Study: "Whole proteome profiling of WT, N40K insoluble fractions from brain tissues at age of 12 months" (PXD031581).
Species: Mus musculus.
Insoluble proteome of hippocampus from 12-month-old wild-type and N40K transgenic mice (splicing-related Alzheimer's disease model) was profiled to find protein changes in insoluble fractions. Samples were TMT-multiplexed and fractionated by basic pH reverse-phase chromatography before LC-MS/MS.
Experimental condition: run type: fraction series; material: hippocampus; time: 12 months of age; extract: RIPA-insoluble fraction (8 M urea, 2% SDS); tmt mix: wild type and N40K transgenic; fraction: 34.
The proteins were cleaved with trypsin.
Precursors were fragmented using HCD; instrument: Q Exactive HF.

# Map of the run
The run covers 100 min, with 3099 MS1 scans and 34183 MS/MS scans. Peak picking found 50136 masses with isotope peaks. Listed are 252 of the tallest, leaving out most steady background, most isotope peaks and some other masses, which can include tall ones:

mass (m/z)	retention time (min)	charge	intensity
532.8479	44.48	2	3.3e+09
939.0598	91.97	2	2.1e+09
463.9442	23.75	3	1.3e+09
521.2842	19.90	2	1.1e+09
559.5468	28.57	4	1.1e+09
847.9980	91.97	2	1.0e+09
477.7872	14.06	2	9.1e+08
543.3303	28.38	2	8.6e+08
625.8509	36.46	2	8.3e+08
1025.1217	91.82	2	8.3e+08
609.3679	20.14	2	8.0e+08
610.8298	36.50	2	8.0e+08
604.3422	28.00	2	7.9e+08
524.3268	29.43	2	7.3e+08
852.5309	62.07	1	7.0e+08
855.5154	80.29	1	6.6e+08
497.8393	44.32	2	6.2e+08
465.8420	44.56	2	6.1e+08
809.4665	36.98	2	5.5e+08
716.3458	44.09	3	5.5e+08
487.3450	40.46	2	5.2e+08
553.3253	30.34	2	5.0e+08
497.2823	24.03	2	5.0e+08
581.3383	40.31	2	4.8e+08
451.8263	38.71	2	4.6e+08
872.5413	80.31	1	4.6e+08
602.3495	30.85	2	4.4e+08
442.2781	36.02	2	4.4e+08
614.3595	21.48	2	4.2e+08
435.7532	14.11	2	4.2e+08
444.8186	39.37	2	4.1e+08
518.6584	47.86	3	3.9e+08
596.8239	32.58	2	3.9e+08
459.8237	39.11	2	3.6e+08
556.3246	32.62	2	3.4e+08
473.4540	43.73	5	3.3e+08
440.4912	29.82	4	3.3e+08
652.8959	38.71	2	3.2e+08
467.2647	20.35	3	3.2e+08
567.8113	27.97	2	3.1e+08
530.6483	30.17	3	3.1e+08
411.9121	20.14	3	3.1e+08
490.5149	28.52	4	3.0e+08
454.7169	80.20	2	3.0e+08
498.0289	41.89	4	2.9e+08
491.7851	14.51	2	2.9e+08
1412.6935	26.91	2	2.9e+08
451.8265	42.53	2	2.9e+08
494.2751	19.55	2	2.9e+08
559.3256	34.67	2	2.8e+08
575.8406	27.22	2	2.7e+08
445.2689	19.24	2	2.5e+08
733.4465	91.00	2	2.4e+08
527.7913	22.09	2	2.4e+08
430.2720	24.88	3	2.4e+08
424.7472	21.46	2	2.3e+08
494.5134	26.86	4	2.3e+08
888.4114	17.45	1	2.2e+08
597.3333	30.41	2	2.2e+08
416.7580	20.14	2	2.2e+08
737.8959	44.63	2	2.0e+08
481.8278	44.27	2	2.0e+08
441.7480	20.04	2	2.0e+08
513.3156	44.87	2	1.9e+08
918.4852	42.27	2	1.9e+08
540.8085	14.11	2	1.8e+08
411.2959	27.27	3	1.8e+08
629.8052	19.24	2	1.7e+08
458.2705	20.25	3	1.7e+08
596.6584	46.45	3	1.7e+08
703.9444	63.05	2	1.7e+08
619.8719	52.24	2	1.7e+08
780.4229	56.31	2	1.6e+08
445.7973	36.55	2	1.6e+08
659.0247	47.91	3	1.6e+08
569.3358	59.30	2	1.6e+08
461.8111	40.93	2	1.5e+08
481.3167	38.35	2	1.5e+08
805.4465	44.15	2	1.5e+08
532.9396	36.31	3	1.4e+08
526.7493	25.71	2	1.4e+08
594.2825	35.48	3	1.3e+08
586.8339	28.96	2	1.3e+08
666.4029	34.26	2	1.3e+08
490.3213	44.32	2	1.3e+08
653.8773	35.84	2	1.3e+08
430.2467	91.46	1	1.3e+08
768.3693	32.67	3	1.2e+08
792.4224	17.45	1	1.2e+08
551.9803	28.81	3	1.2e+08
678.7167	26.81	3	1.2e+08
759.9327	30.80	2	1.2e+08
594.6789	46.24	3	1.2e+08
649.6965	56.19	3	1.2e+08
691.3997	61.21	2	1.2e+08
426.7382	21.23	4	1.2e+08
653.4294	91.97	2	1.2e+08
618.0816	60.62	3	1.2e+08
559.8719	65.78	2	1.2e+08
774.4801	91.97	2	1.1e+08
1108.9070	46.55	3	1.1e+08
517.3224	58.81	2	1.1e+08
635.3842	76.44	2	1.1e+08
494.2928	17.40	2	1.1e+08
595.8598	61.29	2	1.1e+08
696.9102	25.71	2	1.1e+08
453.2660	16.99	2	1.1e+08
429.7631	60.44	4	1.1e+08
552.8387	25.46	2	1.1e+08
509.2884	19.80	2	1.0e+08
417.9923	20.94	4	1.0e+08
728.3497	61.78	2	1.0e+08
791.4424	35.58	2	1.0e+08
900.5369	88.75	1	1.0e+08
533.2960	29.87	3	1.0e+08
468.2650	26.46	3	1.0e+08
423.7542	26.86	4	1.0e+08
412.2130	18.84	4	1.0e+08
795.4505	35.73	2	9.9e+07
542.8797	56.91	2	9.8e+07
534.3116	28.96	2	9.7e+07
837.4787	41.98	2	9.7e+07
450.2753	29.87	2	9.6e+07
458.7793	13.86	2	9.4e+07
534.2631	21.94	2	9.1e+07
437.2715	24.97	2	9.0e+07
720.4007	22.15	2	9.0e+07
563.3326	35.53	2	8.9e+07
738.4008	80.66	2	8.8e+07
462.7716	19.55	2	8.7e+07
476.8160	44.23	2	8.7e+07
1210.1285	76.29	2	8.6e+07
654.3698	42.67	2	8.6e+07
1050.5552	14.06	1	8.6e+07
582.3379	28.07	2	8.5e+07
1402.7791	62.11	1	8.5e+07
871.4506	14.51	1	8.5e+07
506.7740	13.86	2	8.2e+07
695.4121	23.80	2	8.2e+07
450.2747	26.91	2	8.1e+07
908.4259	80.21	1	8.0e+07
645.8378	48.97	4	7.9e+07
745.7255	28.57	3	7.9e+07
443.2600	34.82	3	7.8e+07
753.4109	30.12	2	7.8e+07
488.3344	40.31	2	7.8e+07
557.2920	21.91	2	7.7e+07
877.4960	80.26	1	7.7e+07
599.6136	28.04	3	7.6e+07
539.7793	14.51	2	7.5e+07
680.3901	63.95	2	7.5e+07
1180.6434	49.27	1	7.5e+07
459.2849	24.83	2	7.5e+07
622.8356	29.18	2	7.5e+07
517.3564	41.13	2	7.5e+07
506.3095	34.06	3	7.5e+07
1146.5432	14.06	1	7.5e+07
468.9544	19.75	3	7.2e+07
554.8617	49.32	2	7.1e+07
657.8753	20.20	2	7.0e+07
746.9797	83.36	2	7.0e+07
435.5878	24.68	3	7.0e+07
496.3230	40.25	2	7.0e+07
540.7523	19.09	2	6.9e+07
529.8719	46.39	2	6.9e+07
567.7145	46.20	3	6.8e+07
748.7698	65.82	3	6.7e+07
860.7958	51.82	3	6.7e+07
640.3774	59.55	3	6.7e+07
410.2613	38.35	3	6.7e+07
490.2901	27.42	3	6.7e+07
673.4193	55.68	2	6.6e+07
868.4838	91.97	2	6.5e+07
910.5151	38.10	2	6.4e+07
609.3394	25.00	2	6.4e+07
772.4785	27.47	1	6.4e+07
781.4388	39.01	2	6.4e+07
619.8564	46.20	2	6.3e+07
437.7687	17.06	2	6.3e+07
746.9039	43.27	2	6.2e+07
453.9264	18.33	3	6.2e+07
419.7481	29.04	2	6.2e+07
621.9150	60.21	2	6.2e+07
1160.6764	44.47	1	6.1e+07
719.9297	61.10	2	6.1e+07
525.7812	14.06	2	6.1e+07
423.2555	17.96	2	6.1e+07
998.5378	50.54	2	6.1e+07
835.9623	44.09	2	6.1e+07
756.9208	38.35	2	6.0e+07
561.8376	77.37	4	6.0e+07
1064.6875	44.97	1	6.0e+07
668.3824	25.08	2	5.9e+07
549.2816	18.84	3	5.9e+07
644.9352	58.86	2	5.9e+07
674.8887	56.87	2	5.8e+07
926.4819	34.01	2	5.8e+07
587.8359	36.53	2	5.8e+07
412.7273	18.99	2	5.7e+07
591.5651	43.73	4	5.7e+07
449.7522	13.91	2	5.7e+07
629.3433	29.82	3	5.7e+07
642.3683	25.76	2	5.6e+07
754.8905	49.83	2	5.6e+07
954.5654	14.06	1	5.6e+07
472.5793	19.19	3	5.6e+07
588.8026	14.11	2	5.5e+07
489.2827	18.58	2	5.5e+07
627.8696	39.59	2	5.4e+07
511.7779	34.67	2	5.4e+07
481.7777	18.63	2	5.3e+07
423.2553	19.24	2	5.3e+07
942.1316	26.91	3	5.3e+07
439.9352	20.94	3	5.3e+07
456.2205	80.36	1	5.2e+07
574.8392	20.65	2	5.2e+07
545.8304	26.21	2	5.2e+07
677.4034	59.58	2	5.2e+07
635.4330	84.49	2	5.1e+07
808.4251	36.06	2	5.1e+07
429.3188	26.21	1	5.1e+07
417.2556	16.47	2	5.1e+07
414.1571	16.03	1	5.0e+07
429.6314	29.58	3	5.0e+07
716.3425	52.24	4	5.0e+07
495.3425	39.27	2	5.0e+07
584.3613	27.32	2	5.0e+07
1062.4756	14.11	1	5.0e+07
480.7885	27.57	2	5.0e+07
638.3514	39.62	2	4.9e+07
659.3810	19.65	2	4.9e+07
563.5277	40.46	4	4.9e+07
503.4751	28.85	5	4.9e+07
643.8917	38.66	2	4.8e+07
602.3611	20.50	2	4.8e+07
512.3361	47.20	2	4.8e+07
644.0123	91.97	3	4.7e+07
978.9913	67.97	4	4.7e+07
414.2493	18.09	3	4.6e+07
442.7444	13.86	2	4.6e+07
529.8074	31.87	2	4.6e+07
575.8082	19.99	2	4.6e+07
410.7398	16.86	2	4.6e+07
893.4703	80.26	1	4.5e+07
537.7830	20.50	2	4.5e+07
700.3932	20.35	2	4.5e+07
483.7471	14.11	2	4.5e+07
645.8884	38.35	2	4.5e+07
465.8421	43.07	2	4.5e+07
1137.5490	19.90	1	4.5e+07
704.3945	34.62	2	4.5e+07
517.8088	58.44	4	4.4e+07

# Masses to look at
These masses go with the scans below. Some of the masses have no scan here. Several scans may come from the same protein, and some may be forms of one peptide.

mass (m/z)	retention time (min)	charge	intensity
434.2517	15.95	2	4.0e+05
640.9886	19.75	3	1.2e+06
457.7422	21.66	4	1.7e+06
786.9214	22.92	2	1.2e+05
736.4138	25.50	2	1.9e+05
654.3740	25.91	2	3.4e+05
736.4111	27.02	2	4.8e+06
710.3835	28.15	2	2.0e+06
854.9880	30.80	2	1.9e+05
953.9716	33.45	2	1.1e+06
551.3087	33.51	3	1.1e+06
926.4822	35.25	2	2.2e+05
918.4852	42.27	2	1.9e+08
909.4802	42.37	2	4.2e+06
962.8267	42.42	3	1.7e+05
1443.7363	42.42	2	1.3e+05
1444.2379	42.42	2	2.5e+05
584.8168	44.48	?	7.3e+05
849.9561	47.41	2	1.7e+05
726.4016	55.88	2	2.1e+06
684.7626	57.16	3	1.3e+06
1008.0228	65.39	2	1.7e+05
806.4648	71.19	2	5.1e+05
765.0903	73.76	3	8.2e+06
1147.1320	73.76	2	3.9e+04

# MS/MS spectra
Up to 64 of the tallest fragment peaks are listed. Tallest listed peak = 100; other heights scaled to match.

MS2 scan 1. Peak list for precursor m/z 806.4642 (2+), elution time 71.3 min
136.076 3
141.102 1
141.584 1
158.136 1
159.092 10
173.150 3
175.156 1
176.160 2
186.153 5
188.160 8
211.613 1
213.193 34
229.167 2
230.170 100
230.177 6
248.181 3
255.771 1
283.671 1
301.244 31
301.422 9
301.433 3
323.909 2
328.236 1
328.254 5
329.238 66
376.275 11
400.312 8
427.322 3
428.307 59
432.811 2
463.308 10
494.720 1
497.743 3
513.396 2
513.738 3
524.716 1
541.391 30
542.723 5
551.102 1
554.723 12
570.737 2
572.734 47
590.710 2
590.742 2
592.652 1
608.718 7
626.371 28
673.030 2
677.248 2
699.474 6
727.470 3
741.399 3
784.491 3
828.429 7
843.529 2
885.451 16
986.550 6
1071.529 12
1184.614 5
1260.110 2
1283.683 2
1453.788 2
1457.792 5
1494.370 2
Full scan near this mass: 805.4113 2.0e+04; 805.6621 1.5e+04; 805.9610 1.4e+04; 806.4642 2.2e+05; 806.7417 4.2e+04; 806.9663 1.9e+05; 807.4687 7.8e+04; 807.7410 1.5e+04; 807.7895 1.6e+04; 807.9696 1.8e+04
Labelled peaks: 376.275 y1, 463.308 y2, 626.371 y3, 741.399 y4, 828.429 y5, 885.451 y6, 1071.529 y7, 1184.614 y8, 1283.683 y9, 329.238 b1, 428.307 b2, 541.391 b3, 727.470 b4, 784.491 b5, 986.550 b7, 301.244 a1, 400.312 a2, 513.396 a3, 699.474 a4, 136.076 Y immonium, 159.092 W immonium, 230.170 intact tag
Top hit: (+229.16)-VVLWGSDYSK(+229.16)
Confidence: 99%
Source protein: Echinoderm microtubule-associated protein-like 2 (Eml2, Q7TNG5)

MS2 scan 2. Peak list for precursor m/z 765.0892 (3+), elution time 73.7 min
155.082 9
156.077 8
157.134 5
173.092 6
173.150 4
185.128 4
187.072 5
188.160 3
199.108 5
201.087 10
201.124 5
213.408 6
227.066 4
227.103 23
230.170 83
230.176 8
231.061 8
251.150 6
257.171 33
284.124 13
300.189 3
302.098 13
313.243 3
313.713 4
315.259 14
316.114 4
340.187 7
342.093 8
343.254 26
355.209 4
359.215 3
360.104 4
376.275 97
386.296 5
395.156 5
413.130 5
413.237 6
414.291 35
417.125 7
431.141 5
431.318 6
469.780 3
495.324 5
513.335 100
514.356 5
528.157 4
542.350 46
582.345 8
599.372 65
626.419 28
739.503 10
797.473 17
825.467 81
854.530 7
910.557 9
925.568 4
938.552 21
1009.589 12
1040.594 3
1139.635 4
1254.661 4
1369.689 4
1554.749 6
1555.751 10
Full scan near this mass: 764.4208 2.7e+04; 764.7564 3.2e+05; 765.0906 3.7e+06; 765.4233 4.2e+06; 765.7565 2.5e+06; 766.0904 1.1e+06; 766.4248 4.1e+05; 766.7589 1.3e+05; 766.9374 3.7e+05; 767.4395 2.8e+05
Labelled peaks: 376.275 y1, 513.335 y2, 257.171 y2++, 626.419 y3, 313.713 y3++, 739.503 y4, 854.530 y5, 925.568 y6, 1040.594 y7, 343.254 b1, 414.291 b2, 542.350 b3, 599.372 b4, 825.467 b6, 938.552 b7, 1009.589 b8, 1554.749 b13, 495.324 y2-H2O, 582.345 b4-NH3, 315.259 a1, 386.296 a2, 514.356 a3, 797.473 a6, 910.557 a7, 155.082 int GP, 157.134 int LA-CO, 173.092 int AE-CO, 185.128 int LA, 187.072 int DA, 199.108 int PE-CO, 201.087 int AE, 227.103 int PE, 231.061 int DD, 251.150 int LH, 284.124 int GPE, 302.098 int DDA, 316.114 int AED, 340.187 int PEL, 342.093 int EDD-H2O, 360.104 int EDD, 413.237 int ADLL, 417.125 int DDAD, 431.141 int AEDD, 230.170 intact tag, 1555.751 b13 M+1
Top hit: (+229.16)-LAQGPELAEDDADLLHK(+229.16)
Confidence: 99%
Source protein: Actin-binding protein WASF1 (Wasf1, Q8R5H6)

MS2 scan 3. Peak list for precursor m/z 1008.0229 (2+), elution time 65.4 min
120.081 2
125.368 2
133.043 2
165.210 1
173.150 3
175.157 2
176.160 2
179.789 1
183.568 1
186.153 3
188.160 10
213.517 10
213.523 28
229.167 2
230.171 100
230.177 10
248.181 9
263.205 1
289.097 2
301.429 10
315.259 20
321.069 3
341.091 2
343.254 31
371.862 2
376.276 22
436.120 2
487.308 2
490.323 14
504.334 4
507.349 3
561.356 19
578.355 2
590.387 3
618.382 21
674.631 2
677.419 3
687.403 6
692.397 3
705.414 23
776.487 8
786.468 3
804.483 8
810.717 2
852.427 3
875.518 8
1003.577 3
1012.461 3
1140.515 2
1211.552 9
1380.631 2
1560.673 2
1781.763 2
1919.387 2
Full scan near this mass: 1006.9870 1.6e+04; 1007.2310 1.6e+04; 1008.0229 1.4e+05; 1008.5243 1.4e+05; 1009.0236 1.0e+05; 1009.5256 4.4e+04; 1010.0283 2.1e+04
Labelled peaks: 376.276 y1, 504.334 y2, 561.356 y3, 692.397 y4, 852.427 y5, 1012.461 y6, 1140.515 y7, 1211.552 y8, 343.254 b1, 490.323 b2, 618.382 b3, 705.414 b4, 804.483 b5, 875.518 b6, 1003.577 b7, 487.308 y2-NH3, 1380.631 y10-NH3, 687.403 b4-H2O, 786.468 b5-H2O, 315.259 a1, 590.387 a3, 677.419 a4, 776.487 a5, 289.097 int QC(+57.02), 321.069 int C(+57.02)C(+57.02), 120.081 F immonium, 133.043 C(cam) immonium, 230.171 intact tag
Top hit: (+229.16)-LFQSVAQC(+57.02)C(+57.02)MGQK(+229.16)
Confidence: 99%
Source protein: CCR4-NOT transcription complex subunit 1 (Cnot1, Q6ZQ08)

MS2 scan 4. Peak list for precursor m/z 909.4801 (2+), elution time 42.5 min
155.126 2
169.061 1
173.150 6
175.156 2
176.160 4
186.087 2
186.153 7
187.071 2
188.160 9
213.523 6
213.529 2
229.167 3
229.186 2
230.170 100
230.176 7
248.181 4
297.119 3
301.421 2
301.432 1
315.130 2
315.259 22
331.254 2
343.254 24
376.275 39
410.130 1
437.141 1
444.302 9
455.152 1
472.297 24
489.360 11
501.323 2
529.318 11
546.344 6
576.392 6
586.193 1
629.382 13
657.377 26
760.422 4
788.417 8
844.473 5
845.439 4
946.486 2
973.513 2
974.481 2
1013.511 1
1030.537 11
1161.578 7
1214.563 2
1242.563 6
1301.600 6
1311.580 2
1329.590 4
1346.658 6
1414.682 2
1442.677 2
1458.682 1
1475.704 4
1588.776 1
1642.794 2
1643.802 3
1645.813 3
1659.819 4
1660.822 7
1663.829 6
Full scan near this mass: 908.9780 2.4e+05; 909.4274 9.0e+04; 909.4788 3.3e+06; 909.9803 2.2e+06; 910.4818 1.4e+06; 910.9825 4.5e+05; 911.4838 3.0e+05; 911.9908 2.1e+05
Labelled peaks: 376.275 y1, 489.360 y2, 576.392 y3, 844.473 y6, 973.513 y7, 1030.537 y8, 1161.578 y9, 1346.658 y11, 1475.704 y12, 343.254 b1, 472.297 b2, 529.318 b3, 657.377 b4, 788.417 b5, 845.439 b6, 974.481 b7, 1242.563 b10, 1329.590 b11, 1442.677 b12, 1013.511 y8-NH3, 1458.682 y12-NH3, 1311.580 b11-H2O, 315.259 a1, 444.302 a2, 501.323 a3, 629.382 a4, 760.422 a5, 946.486 a7, 1214.563 a10, 1301.600 a11, 1414.682 a12, 169.061 int EG-H2O, 186.087 int GQ, 187.071 int EG, 297.119 int EGQ-H2O, 315.130 int EGQ, 230.170 intact tag
Top hit: (+229.16)-LEGQMGED(-18.01)GNSIK(+229.16)
Confidence: 85%
Source protein: Neural cell adhesion molecule 1 (Ncam1, P13595)

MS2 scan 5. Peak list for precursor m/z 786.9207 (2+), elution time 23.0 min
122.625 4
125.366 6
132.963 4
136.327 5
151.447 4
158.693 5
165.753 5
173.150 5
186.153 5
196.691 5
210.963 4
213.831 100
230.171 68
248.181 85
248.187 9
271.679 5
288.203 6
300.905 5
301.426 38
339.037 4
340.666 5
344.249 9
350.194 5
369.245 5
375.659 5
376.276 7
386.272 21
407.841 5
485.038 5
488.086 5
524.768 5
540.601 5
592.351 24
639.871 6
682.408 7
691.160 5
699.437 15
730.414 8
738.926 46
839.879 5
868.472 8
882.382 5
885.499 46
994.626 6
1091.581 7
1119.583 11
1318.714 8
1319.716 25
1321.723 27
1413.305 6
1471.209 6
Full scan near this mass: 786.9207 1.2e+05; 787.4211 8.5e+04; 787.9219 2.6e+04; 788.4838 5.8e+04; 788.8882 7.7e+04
Labelled peaks: nothing assigned
Top hit: unidentified

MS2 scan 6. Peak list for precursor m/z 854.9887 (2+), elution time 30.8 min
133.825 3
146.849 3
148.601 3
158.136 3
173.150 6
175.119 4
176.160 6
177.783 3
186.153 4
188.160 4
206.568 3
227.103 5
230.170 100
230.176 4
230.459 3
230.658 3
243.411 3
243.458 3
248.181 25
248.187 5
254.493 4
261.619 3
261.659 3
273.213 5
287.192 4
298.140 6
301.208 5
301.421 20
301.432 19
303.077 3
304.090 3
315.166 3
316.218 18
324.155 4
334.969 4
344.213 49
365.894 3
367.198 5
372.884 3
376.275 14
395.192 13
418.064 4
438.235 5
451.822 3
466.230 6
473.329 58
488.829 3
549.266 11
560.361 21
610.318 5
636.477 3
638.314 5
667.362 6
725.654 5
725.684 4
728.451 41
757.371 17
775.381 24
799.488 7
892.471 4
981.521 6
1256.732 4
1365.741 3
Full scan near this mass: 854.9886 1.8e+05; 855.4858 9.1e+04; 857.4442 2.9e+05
Labelled peaks: 376.275 y1, 473.329 y2, 560.361 y3, 728.451 y5, 799.488 y6, 344.213 b1, 667.362 b4, 981.521 b8, 892.471 b7-H2O, 316.218 a1, 298.140 int PEA, 315.166 int AATA, 324.155 int PPE, 395.192 int PPEA, 466.230 int PPEAA, 230.170 intact tag
Top hit: (+229.16)-NPPEAATAPASPK(+229.16)
Confidence: 99%
Source protein: Neural cell adhesion molecule 1 (Ncam1, P13595)

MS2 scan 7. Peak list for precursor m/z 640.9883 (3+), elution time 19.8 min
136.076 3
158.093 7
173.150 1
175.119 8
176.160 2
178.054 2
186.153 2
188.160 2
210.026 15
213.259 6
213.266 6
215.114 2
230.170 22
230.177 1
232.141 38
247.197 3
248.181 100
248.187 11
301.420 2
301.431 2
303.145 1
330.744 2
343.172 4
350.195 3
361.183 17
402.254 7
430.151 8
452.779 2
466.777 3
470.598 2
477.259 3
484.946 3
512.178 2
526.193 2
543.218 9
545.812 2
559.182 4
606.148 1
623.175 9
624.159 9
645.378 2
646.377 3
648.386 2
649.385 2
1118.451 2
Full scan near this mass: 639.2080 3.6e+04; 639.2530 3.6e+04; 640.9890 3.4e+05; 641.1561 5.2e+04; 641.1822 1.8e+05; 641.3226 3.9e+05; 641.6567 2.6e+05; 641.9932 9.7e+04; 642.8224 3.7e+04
Labelled peaks: 175.119 y1, 232.141 y2, 361.183 y3, 512.178 y4, 1118.451 y9, 402.254 b3++, 466.777 b4++, 545.812 b6++, 158.093 y1-NH3, 215.114 y2-NH3, 343.172 y3-H2O, 136.076 Y immonium, 230.170 intact tag
Top hit: (+229.16)-K(+229.16)TDEGTYRC(+47.98)EGR
Confidence: 90%
Source protein: Neural cell adhesion molecule 1 (Ncam1, P13595)

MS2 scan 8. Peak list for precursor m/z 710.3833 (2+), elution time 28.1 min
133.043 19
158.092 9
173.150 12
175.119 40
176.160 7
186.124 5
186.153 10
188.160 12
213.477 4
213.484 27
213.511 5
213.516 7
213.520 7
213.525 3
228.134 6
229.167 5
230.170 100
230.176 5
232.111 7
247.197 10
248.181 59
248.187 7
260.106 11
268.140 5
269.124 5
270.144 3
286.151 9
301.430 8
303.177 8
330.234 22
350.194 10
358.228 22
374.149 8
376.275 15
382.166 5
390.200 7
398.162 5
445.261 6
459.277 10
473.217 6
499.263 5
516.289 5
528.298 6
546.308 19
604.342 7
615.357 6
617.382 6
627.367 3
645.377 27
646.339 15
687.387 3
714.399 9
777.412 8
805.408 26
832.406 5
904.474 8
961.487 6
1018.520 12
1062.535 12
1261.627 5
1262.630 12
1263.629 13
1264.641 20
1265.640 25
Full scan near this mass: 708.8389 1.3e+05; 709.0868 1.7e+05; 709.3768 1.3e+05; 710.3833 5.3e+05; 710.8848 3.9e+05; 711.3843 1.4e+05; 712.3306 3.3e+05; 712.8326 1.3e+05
Labelled peaks: 175.119 y1, 303.177 y2, 516.289 y4, 615.357 y5, 961.487 y8, 1062.535 y9, 358.228 b1, 459.277 b2, 546.308 b3, 645.377 b4, 805.408 b5, 904.474 b6, 1018.520 b7, 158.092 y1-NH3, 286.151 y2-NH3, 499.263 y4-NH3, 528.298 b3-H2O, 627.367 b4-H2O, 330.234 a1, 617.382 a4, 777.412 a5, 374.149 int C(+57.02)VN, 473.217 int VC(+57.02)VN, 133.043 C(cam) immonium, 230.170 intact tag
Top hit: (+229.16)-QTSVC(+57.02)VNVQR
Confidence: 99%
Source protein: Cingulin-like protein 1 (Cgnl1, Q6AW69)

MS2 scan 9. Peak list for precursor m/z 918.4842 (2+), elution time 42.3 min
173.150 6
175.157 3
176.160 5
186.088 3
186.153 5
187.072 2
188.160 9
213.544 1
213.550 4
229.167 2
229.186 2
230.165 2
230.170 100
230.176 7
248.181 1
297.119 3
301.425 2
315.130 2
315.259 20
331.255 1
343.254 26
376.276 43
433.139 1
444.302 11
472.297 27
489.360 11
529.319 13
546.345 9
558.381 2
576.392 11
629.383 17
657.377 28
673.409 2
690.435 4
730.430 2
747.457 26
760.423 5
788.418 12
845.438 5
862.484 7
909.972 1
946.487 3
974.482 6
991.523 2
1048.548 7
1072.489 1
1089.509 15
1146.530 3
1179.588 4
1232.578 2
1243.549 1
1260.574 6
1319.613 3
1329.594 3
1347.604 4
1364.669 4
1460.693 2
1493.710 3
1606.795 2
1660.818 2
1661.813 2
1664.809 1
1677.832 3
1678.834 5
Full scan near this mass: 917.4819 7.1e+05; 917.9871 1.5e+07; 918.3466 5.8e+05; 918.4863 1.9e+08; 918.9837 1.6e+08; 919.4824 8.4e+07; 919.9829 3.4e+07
Compared with scan 4, the neutral mass is about 18.01 Da heavier. The peaks in common include that scan's b3, b4, b5, b6, b7, y1, y2 and y3. Moved by the same mass: that scan's b10 to 1260.574, b11 to 1347.604, b12 to 1460.693, y6 to 862.484, y7 to 991.523.
Labelled peaks: 376.276 y1, 489.360 y2, 576.392 y3, 690.435 y4, 747.457 y5, 862.484 y6, 991.523 y7, 1048.548 y8, 1179.588 y9, 1364.669 y11, 1493.710 y12, 343.254 b1, 472.297 b2, 529.319 b3, 657.377 b4, 788.418 b5, 845.438 b6, 974.482 b7, 1089.509 b8, 1146.530 b9, 1260.574 b10, 1347.604 b11, 1460.693 b12, 558.381 y3-H2O, 673.409 y4-NH3, 730.430 y5-NH3, 1072.489 b8-NH3, 1243.549 b10-NH3, 1329.594 b11-H2O, 315.259 a1, 444.302 a2, 629.383 a4, 760.423 a5, 946.487 a7, 1232.578 a10, 1319.613 a11, 909.972 precursor-NH3++, 186.088 int GQ, 187.072 int EG, 297.119 int EGQ-H2O, 315.130 int EGQ, 433.139 int MGED, 230.170 intact tag
Top hit: (+229.16)-LEGQMGEDGNSIK(+229.16)
Confidence: 99%
Source protein: Neural cell adhesion molecule 1 (Ncam1, P13595)

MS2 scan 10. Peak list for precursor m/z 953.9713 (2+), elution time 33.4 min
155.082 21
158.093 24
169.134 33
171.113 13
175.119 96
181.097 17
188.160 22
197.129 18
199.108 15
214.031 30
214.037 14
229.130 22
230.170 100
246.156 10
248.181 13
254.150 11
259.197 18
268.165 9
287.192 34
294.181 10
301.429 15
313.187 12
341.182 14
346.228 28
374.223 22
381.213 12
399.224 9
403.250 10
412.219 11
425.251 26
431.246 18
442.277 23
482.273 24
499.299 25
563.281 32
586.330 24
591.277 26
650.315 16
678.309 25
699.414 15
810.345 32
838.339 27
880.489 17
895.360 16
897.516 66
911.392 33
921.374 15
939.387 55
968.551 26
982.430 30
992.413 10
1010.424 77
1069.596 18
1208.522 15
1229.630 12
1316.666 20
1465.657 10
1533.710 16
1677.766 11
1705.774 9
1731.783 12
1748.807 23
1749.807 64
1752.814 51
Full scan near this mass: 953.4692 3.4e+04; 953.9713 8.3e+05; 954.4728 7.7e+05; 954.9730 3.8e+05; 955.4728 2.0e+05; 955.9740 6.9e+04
Labelled peaks: 175.119 y1, 246.156 y2, 442.277 y4, 499.299 y5, 586.330 y6, 699.414 y7, 897.516 y9, 968.551 y10, 1069.596 y11, 1229.630 y12, 1316.666 y13, 1533.710 y15, 287.192 b1, 374.223 b2, 431.246 b3, 591.277 b4, 678.309 b5, 838.339 b6, 939.387 b7, 1010.424 b8, 1208.522 b10, 1465.657 b13, 158.093 y1-NH3, 229.130 y2-NH3, 425.251 y4-NH3, 482.273 y5-NH3, 880.489 y9-NH3, 650.315 y13-NH3++, 921.374 b7-H2O, 992.413 b8-H2O, 259.197 a1, 346.228 a2, 403.250 a3, 563.281 a4, 810.345 a6, 911.392 a7, 982.430 a8, 155.082 int GP, 169.134 int PV-CO, 171.113 int VA, 181.097 int PT-H2O, 197.129 int PV, 199.108 int PT, 254.150 int GPV, 268.165 int PVA, 341.182 int SGPV, 399.224 int PTLS, 230.170 intact tag
Top hit: (+229.16)-GSGC(+57.02)SC(+57.02)TAPTLSGPVAR
Confidence: 99%
Source protein: Brefeldin A-inhibited guanine nucleotide-exchange protein 3 (Arfgef3, Q3UGY8)

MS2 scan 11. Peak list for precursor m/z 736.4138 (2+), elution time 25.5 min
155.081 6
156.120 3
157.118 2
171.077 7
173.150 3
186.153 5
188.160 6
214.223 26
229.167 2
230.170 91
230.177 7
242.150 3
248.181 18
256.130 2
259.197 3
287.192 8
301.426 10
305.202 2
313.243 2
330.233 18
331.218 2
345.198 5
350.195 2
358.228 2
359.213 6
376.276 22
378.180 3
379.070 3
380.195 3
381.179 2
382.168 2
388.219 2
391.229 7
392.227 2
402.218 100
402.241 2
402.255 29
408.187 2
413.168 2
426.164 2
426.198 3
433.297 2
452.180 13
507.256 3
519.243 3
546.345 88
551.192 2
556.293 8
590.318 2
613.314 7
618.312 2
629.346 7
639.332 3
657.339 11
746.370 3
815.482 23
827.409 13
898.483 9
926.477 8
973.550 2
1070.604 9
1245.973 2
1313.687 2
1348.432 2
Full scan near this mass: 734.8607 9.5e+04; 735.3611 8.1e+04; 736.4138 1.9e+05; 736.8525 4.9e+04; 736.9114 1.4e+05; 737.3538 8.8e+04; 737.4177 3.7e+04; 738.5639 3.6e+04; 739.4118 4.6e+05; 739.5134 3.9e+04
Labelled peaks: 376.276 y1, 433.297 y2, 546.345 y3, 815.482 y6, 973.550 y8, 1070.604 y9, 287.192 b1, 402.218 b2, 556.293 b4, 657.339 b5, 827.409 b7, 926.477 b8, 639.332 b5-H2O, 259.197 a1, 629.346 a5, 898.483 a8, 155.081 int PG, 171.077 int P(+15.99)G, 256.130 int PGT, 426.198 int PGTP(+15.99)G, 230.170 intact tag
Top hit: (+229.16)-GDPGTP(+15.99)GVP(+15.99)GK(+229.16)
Confidence: 75%
Source protein: Collagen alpha-1(IV) chain (Col4a1, P02463), if the peptide is right

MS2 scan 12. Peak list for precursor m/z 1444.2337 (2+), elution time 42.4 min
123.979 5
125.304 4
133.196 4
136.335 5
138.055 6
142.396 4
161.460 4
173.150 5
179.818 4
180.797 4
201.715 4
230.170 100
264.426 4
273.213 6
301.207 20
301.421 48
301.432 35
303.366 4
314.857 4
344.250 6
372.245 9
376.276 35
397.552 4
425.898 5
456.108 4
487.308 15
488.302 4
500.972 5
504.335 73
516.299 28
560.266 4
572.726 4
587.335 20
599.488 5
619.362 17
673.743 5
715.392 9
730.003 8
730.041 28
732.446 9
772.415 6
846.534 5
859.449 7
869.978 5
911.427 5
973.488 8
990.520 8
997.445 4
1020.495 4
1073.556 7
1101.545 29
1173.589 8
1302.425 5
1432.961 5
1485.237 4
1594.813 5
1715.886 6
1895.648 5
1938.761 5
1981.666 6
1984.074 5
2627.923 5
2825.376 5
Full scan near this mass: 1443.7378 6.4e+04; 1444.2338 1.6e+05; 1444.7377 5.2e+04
Labelled peaks: 376.276 y1, 504.335 y2, 619.362 y3, 732.446 y4, 301.207 b1, 372.245 b2, 516.299 b4, 587.335 b5, 715.392 b6, 772.415 b7, 859.449 b8, 973.488 b9, 1101.545 b10, 487.308 y2-NH3, 273.213 a1, 344.250 a2, 488.302 a4, 1073.556 a10, 230.170 intact tag
Top hit: (+229.16)-AAGSAQGSNQAPN(+0.98)SPSEGNSLLDQK(+229.16)
Confidence: 40%
Alternatives: (+229.16)-AAGSAQGSNQAPNSPSEGNSLLDQK(+229.16) at M+1 25%; (+229.16)-AAGSAQGSNQAPNSPSEGN(+0.98)SLLDQK(+229.16) 20%
Source protein: Cingulin-like protein 1 (Cgnl1, Q6AW69)

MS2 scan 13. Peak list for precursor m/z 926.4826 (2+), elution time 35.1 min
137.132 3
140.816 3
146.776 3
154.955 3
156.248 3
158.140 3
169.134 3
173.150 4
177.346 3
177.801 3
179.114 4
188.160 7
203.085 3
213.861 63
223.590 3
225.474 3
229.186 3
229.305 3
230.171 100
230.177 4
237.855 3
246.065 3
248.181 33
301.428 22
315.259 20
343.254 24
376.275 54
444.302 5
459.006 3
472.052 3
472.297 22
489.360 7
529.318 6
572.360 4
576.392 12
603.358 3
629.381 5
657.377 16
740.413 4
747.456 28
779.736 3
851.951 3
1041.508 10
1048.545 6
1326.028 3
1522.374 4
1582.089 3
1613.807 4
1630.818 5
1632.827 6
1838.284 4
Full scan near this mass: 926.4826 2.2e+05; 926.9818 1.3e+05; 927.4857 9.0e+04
Relative to scan 9, the neutral mass is about 16.00 Da heavier. Recurring here: scan 9's b2, b3, b4, y1, y2, y3, y5 and y8.
Labelled peaks: 376.275 y1, 489.360 y2, 576.392 y3, 747.456 y5, 1048.545 y8, 343.254 b1, 472.297 b2, 529.318 b3, 657.377 b4, 740.413 b5-CH4SO, 1041.508 b8-CH4SO, 315.259 a1, 444.302 a2, 629.381 a4, 230.171 intact tag
Top hit: (+229.16)-LEGQM(+15.99)GEDGNSIK(+229.16)
Confidence: 99%
Source protein: Neural cell adhesion molecule 1 (Ncam1, P13595)

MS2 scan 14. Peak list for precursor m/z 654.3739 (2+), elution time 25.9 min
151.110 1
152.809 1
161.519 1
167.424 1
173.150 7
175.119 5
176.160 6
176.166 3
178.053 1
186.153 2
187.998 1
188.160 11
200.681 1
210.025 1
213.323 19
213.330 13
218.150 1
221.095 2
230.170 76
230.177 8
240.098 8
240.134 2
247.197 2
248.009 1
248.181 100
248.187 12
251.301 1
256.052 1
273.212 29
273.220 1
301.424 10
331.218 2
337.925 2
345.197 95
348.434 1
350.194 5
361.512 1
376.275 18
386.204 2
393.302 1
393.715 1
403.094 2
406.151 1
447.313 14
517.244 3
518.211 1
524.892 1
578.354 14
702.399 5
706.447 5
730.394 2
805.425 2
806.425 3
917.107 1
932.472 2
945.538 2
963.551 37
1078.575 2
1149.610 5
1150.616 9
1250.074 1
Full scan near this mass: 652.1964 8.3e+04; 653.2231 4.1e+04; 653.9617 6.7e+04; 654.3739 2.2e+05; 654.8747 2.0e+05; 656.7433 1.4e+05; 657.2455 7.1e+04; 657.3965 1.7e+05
Labelled peaks: nothing assigned
Top hit: no confident match

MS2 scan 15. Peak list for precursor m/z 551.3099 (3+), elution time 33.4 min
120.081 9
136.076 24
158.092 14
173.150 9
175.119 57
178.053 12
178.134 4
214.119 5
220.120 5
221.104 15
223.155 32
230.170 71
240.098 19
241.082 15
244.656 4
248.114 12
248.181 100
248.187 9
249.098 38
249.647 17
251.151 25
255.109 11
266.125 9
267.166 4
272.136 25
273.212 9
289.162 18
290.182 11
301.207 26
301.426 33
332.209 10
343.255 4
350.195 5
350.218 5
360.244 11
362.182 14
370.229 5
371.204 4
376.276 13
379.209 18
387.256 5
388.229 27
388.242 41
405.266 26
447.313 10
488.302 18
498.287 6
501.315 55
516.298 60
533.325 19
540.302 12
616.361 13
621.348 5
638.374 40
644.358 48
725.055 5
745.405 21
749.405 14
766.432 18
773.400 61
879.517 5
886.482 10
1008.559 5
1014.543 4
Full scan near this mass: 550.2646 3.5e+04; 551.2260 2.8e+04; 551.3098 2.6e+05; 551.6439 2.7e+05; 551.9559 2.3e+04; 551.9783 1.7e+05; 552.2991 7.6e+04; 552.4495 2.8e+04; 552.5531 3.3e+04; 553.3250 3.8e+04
Labelled peaks: 175.119 y1, 289.162 y2, 388.229 y3, 501.315 y4, 638.374 y5, 766.432 y6, 879.517 y7, 1008.559 y8, 301.207 b1, 388.242 b2, 516.298 b3, 644.358 b4, 773.400 b5, 886.482 b6, 1014.543 b7, 158.092 y1-NH3, 272.136 y2-NH3, 371.204 y3-NH3, 621.348 y5-NH3, 749.405 y6-NH3, 370.229 b2-H2O, 498.287 b3-H2O, 273.212 a1, 360.244 a2, 488.302 a3, 616.361 a4, 745.405 a5, 214.119 int VN, 223.155 int HI-CO, 251.151 int HI, 266.125 int QH, 350.218 int HIV, 379.209 int IQH, 230.170 intact tag
Top hit: (+229.16)-ASQQEIQHIVNR
Confidence: 99%
Source protein: CCR4-NOT transcription complex subunit 1 (Cnot1, Q6ZQ08)

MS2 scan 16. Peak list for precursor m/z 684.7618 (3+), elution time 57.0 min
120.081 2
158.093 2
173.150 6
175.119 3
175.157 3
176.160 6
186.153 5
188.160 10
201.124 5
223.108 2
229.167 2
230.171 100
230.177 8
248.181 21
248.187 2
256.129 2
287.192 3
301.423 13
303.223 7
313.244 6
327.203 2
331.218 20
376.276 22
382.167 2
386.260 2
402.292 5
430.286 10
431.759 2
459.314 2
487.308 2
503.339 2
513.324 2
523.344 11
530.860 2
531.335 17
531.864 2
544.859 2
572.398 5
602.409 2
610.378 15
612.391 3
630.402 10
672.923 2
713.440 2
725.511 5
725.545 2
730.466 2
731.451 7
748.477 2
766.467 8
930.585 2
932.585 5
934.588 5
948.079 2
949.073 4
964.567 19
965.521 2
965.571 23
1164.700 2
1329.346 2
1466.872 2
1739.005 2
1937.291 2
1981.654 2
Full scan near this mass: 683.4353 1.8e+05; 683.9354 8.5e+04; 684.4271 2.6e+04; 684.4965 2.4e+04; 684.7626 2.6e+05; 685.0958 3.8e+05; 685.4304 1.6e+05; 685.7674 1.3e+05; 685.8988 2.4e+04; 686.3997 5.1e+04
Labelled peaks: 376.276 y1, 523.344 y2, 610.378 y3, 766.467 y5, 964.567 y7, 331.218 b1, 430.286 b2, 531.335 b3, 630.402 b4, 731.451 b5, 544.859 b6++, 513.324 b3-H2O, 612.391 b4-H2O, 713.440 b5-H2O, 303.223 a1, 402.292 a2, 503.339 a3, 602.409 a4, 256.129 int PTG, 120.081 F immonium, 230.171 intact tag, 965.571 y7 M+1
Top hit: (+229.16)-TVTVTK(+229.16)PTGVSFK(+229.16)
Confidence: 99%
Source protein: CCR4-NOT transcription complex subunit 1 (Cnot1, Q6ZQ08)

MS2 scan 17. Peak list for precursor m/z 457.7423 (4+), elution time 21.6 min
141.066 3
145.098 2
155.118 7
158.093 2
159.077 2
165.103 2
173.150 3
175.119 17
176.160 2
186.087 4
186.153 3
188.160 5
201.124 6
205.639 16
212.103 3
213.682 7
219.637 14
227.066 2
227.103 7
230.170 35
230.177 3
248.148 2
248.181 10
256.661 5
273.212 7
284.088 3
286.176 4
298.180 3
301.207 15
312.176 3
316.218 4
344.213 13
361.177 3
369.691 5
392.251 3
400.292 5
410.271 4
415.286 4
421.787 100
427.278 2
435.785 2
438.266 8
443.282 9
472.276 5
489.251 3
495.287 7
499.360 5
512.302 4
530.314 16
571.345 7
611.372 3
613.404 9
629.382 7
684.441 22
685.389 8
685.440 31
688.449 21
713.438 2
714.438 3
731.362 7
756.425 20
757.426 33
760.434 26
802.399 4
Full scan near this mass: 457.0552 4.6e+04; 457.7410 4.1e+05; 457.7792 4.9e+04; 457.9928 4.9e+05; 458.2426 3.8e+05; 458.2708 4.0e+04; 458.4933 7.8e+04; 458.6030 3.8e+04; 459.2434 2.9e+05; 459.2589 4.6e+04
Labelled peaks: 175.119 y1, 489.251 y9++, 301.207 b1, 438.266 b2, 219.637 b2++, 495.287 b3, 248.148 b3++, 312.176 b4++, 369.691 b5++, 158.093 y1-NH3, 427.278 y3-NH3, 731.362 y6-NH3, 802.399 y7-NH3, 361.177 b5-NH3++, 273.212 a1, 410.271 a2, 230.170 intact tag
Top hit: (+229.16)-AHGQDLGTAGSC(+57.02)LRR
Confidence: 99%
Source protein: a variant or close relative of Collagen alpha-1(IV) chain (Col4a1, P02463)

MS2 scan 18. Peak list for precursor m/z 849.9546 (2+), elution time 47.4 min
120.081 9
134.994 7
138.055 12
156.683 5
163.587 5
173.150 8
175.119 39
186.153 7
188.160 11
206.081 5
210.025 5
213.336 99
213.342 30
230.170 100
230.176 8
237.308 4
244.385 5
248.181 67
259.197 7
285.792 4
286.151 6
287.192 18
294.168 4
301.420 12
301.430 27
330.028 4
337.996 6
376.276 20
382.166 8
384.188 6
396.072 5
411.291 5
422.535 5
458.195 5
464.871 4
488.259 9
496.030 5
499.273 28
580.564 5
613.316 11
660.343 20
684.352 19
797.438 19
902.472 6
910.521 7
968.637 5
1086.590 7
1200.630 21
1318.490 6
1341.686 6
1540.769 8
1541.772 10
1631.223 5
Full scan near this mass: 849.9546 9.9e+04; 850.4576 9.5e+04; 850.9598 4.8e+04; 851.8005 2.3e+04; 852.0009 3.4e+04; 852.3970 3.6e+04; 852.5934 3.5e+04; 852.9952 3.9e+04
Labelled peaks: 175.119 y1, 488.259 y6, 660.343 y8, 902.472 y10, 1086.590 y12, 1200.630 y13, 287.192 b1, 499.273 b3, 613.316 b4, 684.352 b5, 797.438 b6, 910.521 b7, 286.151 y3-NH3, 259.197 a1, 230.170 intact tag
Top hit: (+229.16)-GPDNALLEATGGAAGR
Confidence: 99%
Source protein: BTB/POZ domain-containing adapter for CUL3-mediated RhoA degradation protein 3 (Kctd10, Q922M3)

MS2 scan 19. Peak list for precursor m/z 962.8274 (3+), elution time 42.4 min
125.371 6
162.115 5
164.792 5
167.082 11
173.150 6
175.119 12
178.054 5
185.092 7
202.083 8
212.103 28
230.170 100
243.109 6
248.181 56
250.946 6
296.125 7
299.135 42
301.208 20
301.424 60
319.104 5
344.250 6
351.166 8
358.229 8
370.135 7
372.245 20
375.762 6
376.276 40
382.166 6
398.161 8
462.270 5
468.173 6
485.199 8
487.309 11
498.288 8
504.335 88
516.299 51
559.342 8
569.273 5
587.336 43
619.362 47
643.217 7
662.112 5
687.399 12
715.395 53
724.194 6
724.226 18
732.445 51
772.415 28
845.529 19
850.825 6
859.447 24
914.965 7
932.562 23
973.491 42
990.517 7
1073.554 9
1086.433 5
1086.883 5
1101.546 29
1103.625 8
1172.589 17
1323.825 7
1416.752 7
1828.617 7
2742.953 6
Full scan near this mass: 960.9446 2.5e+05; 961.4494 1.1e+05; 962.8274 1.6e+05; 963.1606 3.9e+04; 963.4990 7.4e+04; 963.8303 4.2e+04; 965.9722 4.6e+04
Labelled peaks: 376.276 y1, 504.335 y2, 619.362 y3, 732.445 y4, 845.529 y5, 932.562 y6, 1103.625 y8, 1416.752 y11, 301.208 b1, 372.245 b2, 516.299 b4, 587.336 b5, 715.395 b6, 772.415 b7, 859.447 b8, 973.491 b9, 1101.546 b10, 1172.589 b11, 487.309 y2-NH3, 498.288 b4-H2O, 344.250 a2, 559.342 a5, 687.399 a6, 1073.554 a10, 167.082 int SP-H2O, 185.092 int SP, 202.083 int SN, 212.103 int PN, 243.109 int NQ, 299.135 int PNS, 485.199 int PSEGN, 230.170 intact tag
Top hit: (+229.16)-AAGSAQGSNQAPNSPSEGNSLLDQK(+229.16)
Confidence: 99%
Source protein: Cingulin-like protein 1 (Cgnl1, Q6AW69)

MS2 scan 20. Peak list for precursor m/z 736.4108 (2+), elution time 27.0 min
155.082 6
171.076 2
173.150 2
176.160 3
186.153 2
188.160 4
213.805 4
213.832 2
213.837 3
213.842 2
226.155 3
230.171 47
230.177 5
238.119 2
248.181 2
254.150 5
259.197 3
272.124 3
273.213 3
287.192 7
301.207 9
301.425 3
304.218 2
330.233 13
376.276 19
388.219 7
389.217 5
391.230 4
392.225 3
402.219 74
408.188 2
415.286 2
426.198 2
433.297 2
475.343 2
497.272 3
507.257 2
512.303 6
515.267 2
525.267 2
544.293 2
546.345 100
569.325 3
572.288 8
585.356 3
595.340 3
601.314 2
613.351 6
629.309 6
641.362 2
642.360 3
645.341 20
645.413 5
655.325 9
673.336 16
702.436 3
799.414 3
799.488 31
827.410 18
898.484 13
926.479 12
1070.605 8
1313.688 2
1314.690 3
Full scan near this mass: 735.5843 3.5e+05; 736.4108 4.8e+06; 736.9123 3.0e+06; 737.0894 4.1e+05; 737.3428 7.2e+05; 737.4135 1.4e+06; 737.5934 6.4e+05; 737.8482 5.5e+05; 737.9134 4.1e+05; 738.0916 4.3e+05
Labelled peaks: 376.276 y1, 433.297 y2, 546.345 y3, 645.413 y4, 702.436 y5, 799.488 y6, 1070.605 y9, 287.192 b1, 402.219 b2, 515.267 b3, 572.288 b4, 673.336 b5, 827.410 b7, 926.479 b8, 415.286 y2-H2O, 655.325 b5-H2O, 259.197 a1, 544.293 a4, 645.341 a5, 799.414 a7, 898.484 a8, 155.082 int PG, 171.076 int P(+15.99)G, 254.150 int PGV, 272.124 int P(+15.99)GT, 426.198 int P(+15.99)GTPG, 525.267 int P(+15.99)GTPGV, 230.171 intact tag
Top hit: (+229.16)-GDP(+15.99)GTPGVP(+15.99)GK(+229.16)
Confidence: 90%
Source protein: Collagen alpha-1(IV) chain (Col4a1, P02463)

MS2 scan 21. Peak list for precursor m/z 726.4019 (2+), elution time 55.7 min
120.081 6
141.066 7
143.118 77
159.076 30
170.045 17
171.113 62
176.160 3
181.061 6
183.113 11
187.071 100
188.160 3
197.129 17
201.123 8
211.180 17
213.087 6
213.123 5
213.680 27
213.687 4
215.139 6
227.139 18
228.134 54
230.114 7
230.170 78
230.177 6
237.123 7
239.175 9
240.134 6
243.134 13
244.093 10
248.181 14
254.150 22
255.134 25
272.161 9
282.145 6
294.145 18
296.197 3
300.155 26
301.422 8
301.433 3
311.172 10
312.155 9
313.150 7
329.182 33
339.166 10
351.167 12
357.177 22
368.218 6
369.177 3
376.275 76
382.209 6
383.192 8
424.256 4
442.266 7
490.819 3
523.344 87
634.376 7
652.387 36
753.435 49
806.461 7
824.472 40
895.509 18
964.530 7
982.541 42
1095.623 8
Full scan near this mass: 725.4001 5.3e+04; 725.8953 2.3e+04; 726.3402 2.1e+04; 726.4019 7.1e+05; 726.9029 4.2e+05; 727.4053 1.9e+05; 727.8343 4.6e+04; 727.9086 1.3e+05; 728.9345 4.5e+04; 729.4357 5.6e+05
Labelled peaks: 376.275 y1, 523.344 y2, 652.387 y3, 753.435 y4, 824.472 y5, 895.509 y6, 982.541 y7, 1095.623 y8, 171.113 b2, 228.134 b3, 357.177 b4, 634.376 y3-H2O, 806.461 y5-H2O, 964.530 y7-H2O, 339.166 b4-H2O, 143.118 a2, 329.182 a4, 141.066 int SA-H2O, 159.076 int SA, 183.113 int IS-H2O, 187.071 int GE, 201.123 int IS, 215.139 int EI-CO, 230.114 int SAA, 243.134 int EI, 254.150 int ISA-H2O, 272.161 int ISA, 282.145 int LGE-H2O, 300.155 int LGE, 120.081 F immonium, 230.170 intact tag
Top hit: GLGEISAATEFK(+229.16)
Confidence: 99%
Source protein: Neural cell adhesion molecule 1 (Ncam1, P13595)

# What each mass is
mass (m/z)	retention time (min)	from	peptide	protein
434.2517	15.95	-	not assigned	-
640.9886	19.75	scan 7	(+229.16)-K(+229.16)TDEGTYRC(+47.98)EGR	Ncam1
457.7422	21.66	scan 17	(+229.16)-AHGQDLGTAGSC(+57.02)LRR	a variant or close relative of Col4a1
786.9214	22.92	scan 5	not assigned	-
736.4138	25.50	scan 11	(+229.16)-GDPGTP(+15.99)GVP(+15.99)GK(+229.16) (uncertain)	Col4a1, if the peptide is right
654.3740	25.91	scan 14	not assigned	-
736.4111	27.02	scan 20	(+229.16)-GDP(+15.99)GTPGVP(+15.99)GK(+229.16)	Col4a1
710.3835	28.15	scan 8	(+229.16)-QTSVC(+57.02)VNVQR	Cgnl1
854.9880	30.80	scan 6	(+229.16)-NPPEAATAPASPK(+229.16)	Ncam1
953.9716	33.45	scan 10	(+229.16)-GSGC(+57.02)SC(+57.02)TAPTLSGPVAR	Arfgef3
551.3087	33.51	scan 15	(+229.16)-ASQQEIQHIVNR	Cnot1
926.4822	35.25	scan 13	(+229.16)-LEGQM(+15.99)GEDGNSIK(+229.16)	Ncam1
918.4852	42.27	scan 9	(+229.16)-LEGQMGEDGNSIK(+229.16)	Ncam1
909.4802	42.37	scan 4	(+229.16)-LEGQMGED(-18.01)GNSIK(+229.16)	Ncam1
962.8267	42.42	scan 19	(+229.16)-AAGSAQGSNQAPNSPSEGNSLLDQK(+229.16)	Cgnl1
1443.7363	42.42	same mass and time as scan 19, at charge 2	(+229.16)-AAGSAQGSNQAPNSPSEGNSLLDQK(+229.16)	Cgnl1
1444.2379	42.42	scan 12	(+229.16)-AAGSAQGSNQAPN(+0.98)SPSEGNSLLDQK(+229.16) (uncertain)	Cgnl1
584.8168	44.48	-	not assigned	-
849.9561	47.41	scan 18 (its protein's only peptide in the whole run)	(+229.16)-GPDNALLEATGGAAGR	Kctd10 (rests on one peptide)
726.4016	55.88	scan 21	GLGEISAATEFK(+229.16)	Ncam1
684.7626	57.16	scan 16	(+229.16)-TVTVTK(+229.16)PTGVSFK(+229.16)	Cnot1
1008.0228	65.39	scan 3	(+229.16)-LFQSVAQC(+57.02)C(+57.02)MGQK(+229.16)	Cnot1
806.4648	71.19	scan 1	(+229.16)-VVLWGSDYSK(+229.16)	Eml2
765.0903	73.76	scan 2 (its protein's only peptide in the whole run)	(+229.16)-LAQGPELAEDDADLLHK(+229.16)	Wasf1 (rests on one peptide)
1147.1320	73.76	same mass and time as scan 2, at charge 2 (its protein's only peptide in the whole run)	(+229.16)-LAQGPELAEDDADLLHK(+229.16)	Wasf1 (rests on one peptide)

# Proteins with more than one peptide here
- Scans 3, 15 and 16: 3 peptides of CCR4-NOT transcription complex subunit 1 (Cnot1, Q6ZQ08). These scans cover residues 27-38, 1050-1062 and 2351-2363 of its 2375 residues.
- Scans 4, 6, 7, 9, 13 and 21: 4 peptides of Neural cell adhesion molecule 1 (Ncam1, P13595). These scans cover residues 181-192, 584-595, 607-619 and 995-1007 of its 1115 residues.
- Scans 8, 12 and 19: 2 peptides of Cingulin-like protein 1 (Cgnl1, Q6AW69). These scans cover residues 231-240 and 588-612 of its 1297 residues.
- Scans 17 and 20: 2 peptides of Collagen alpha-1(IV) chain (Col4a1, P02463) or of its close relatives. Scan 11 may belong here too.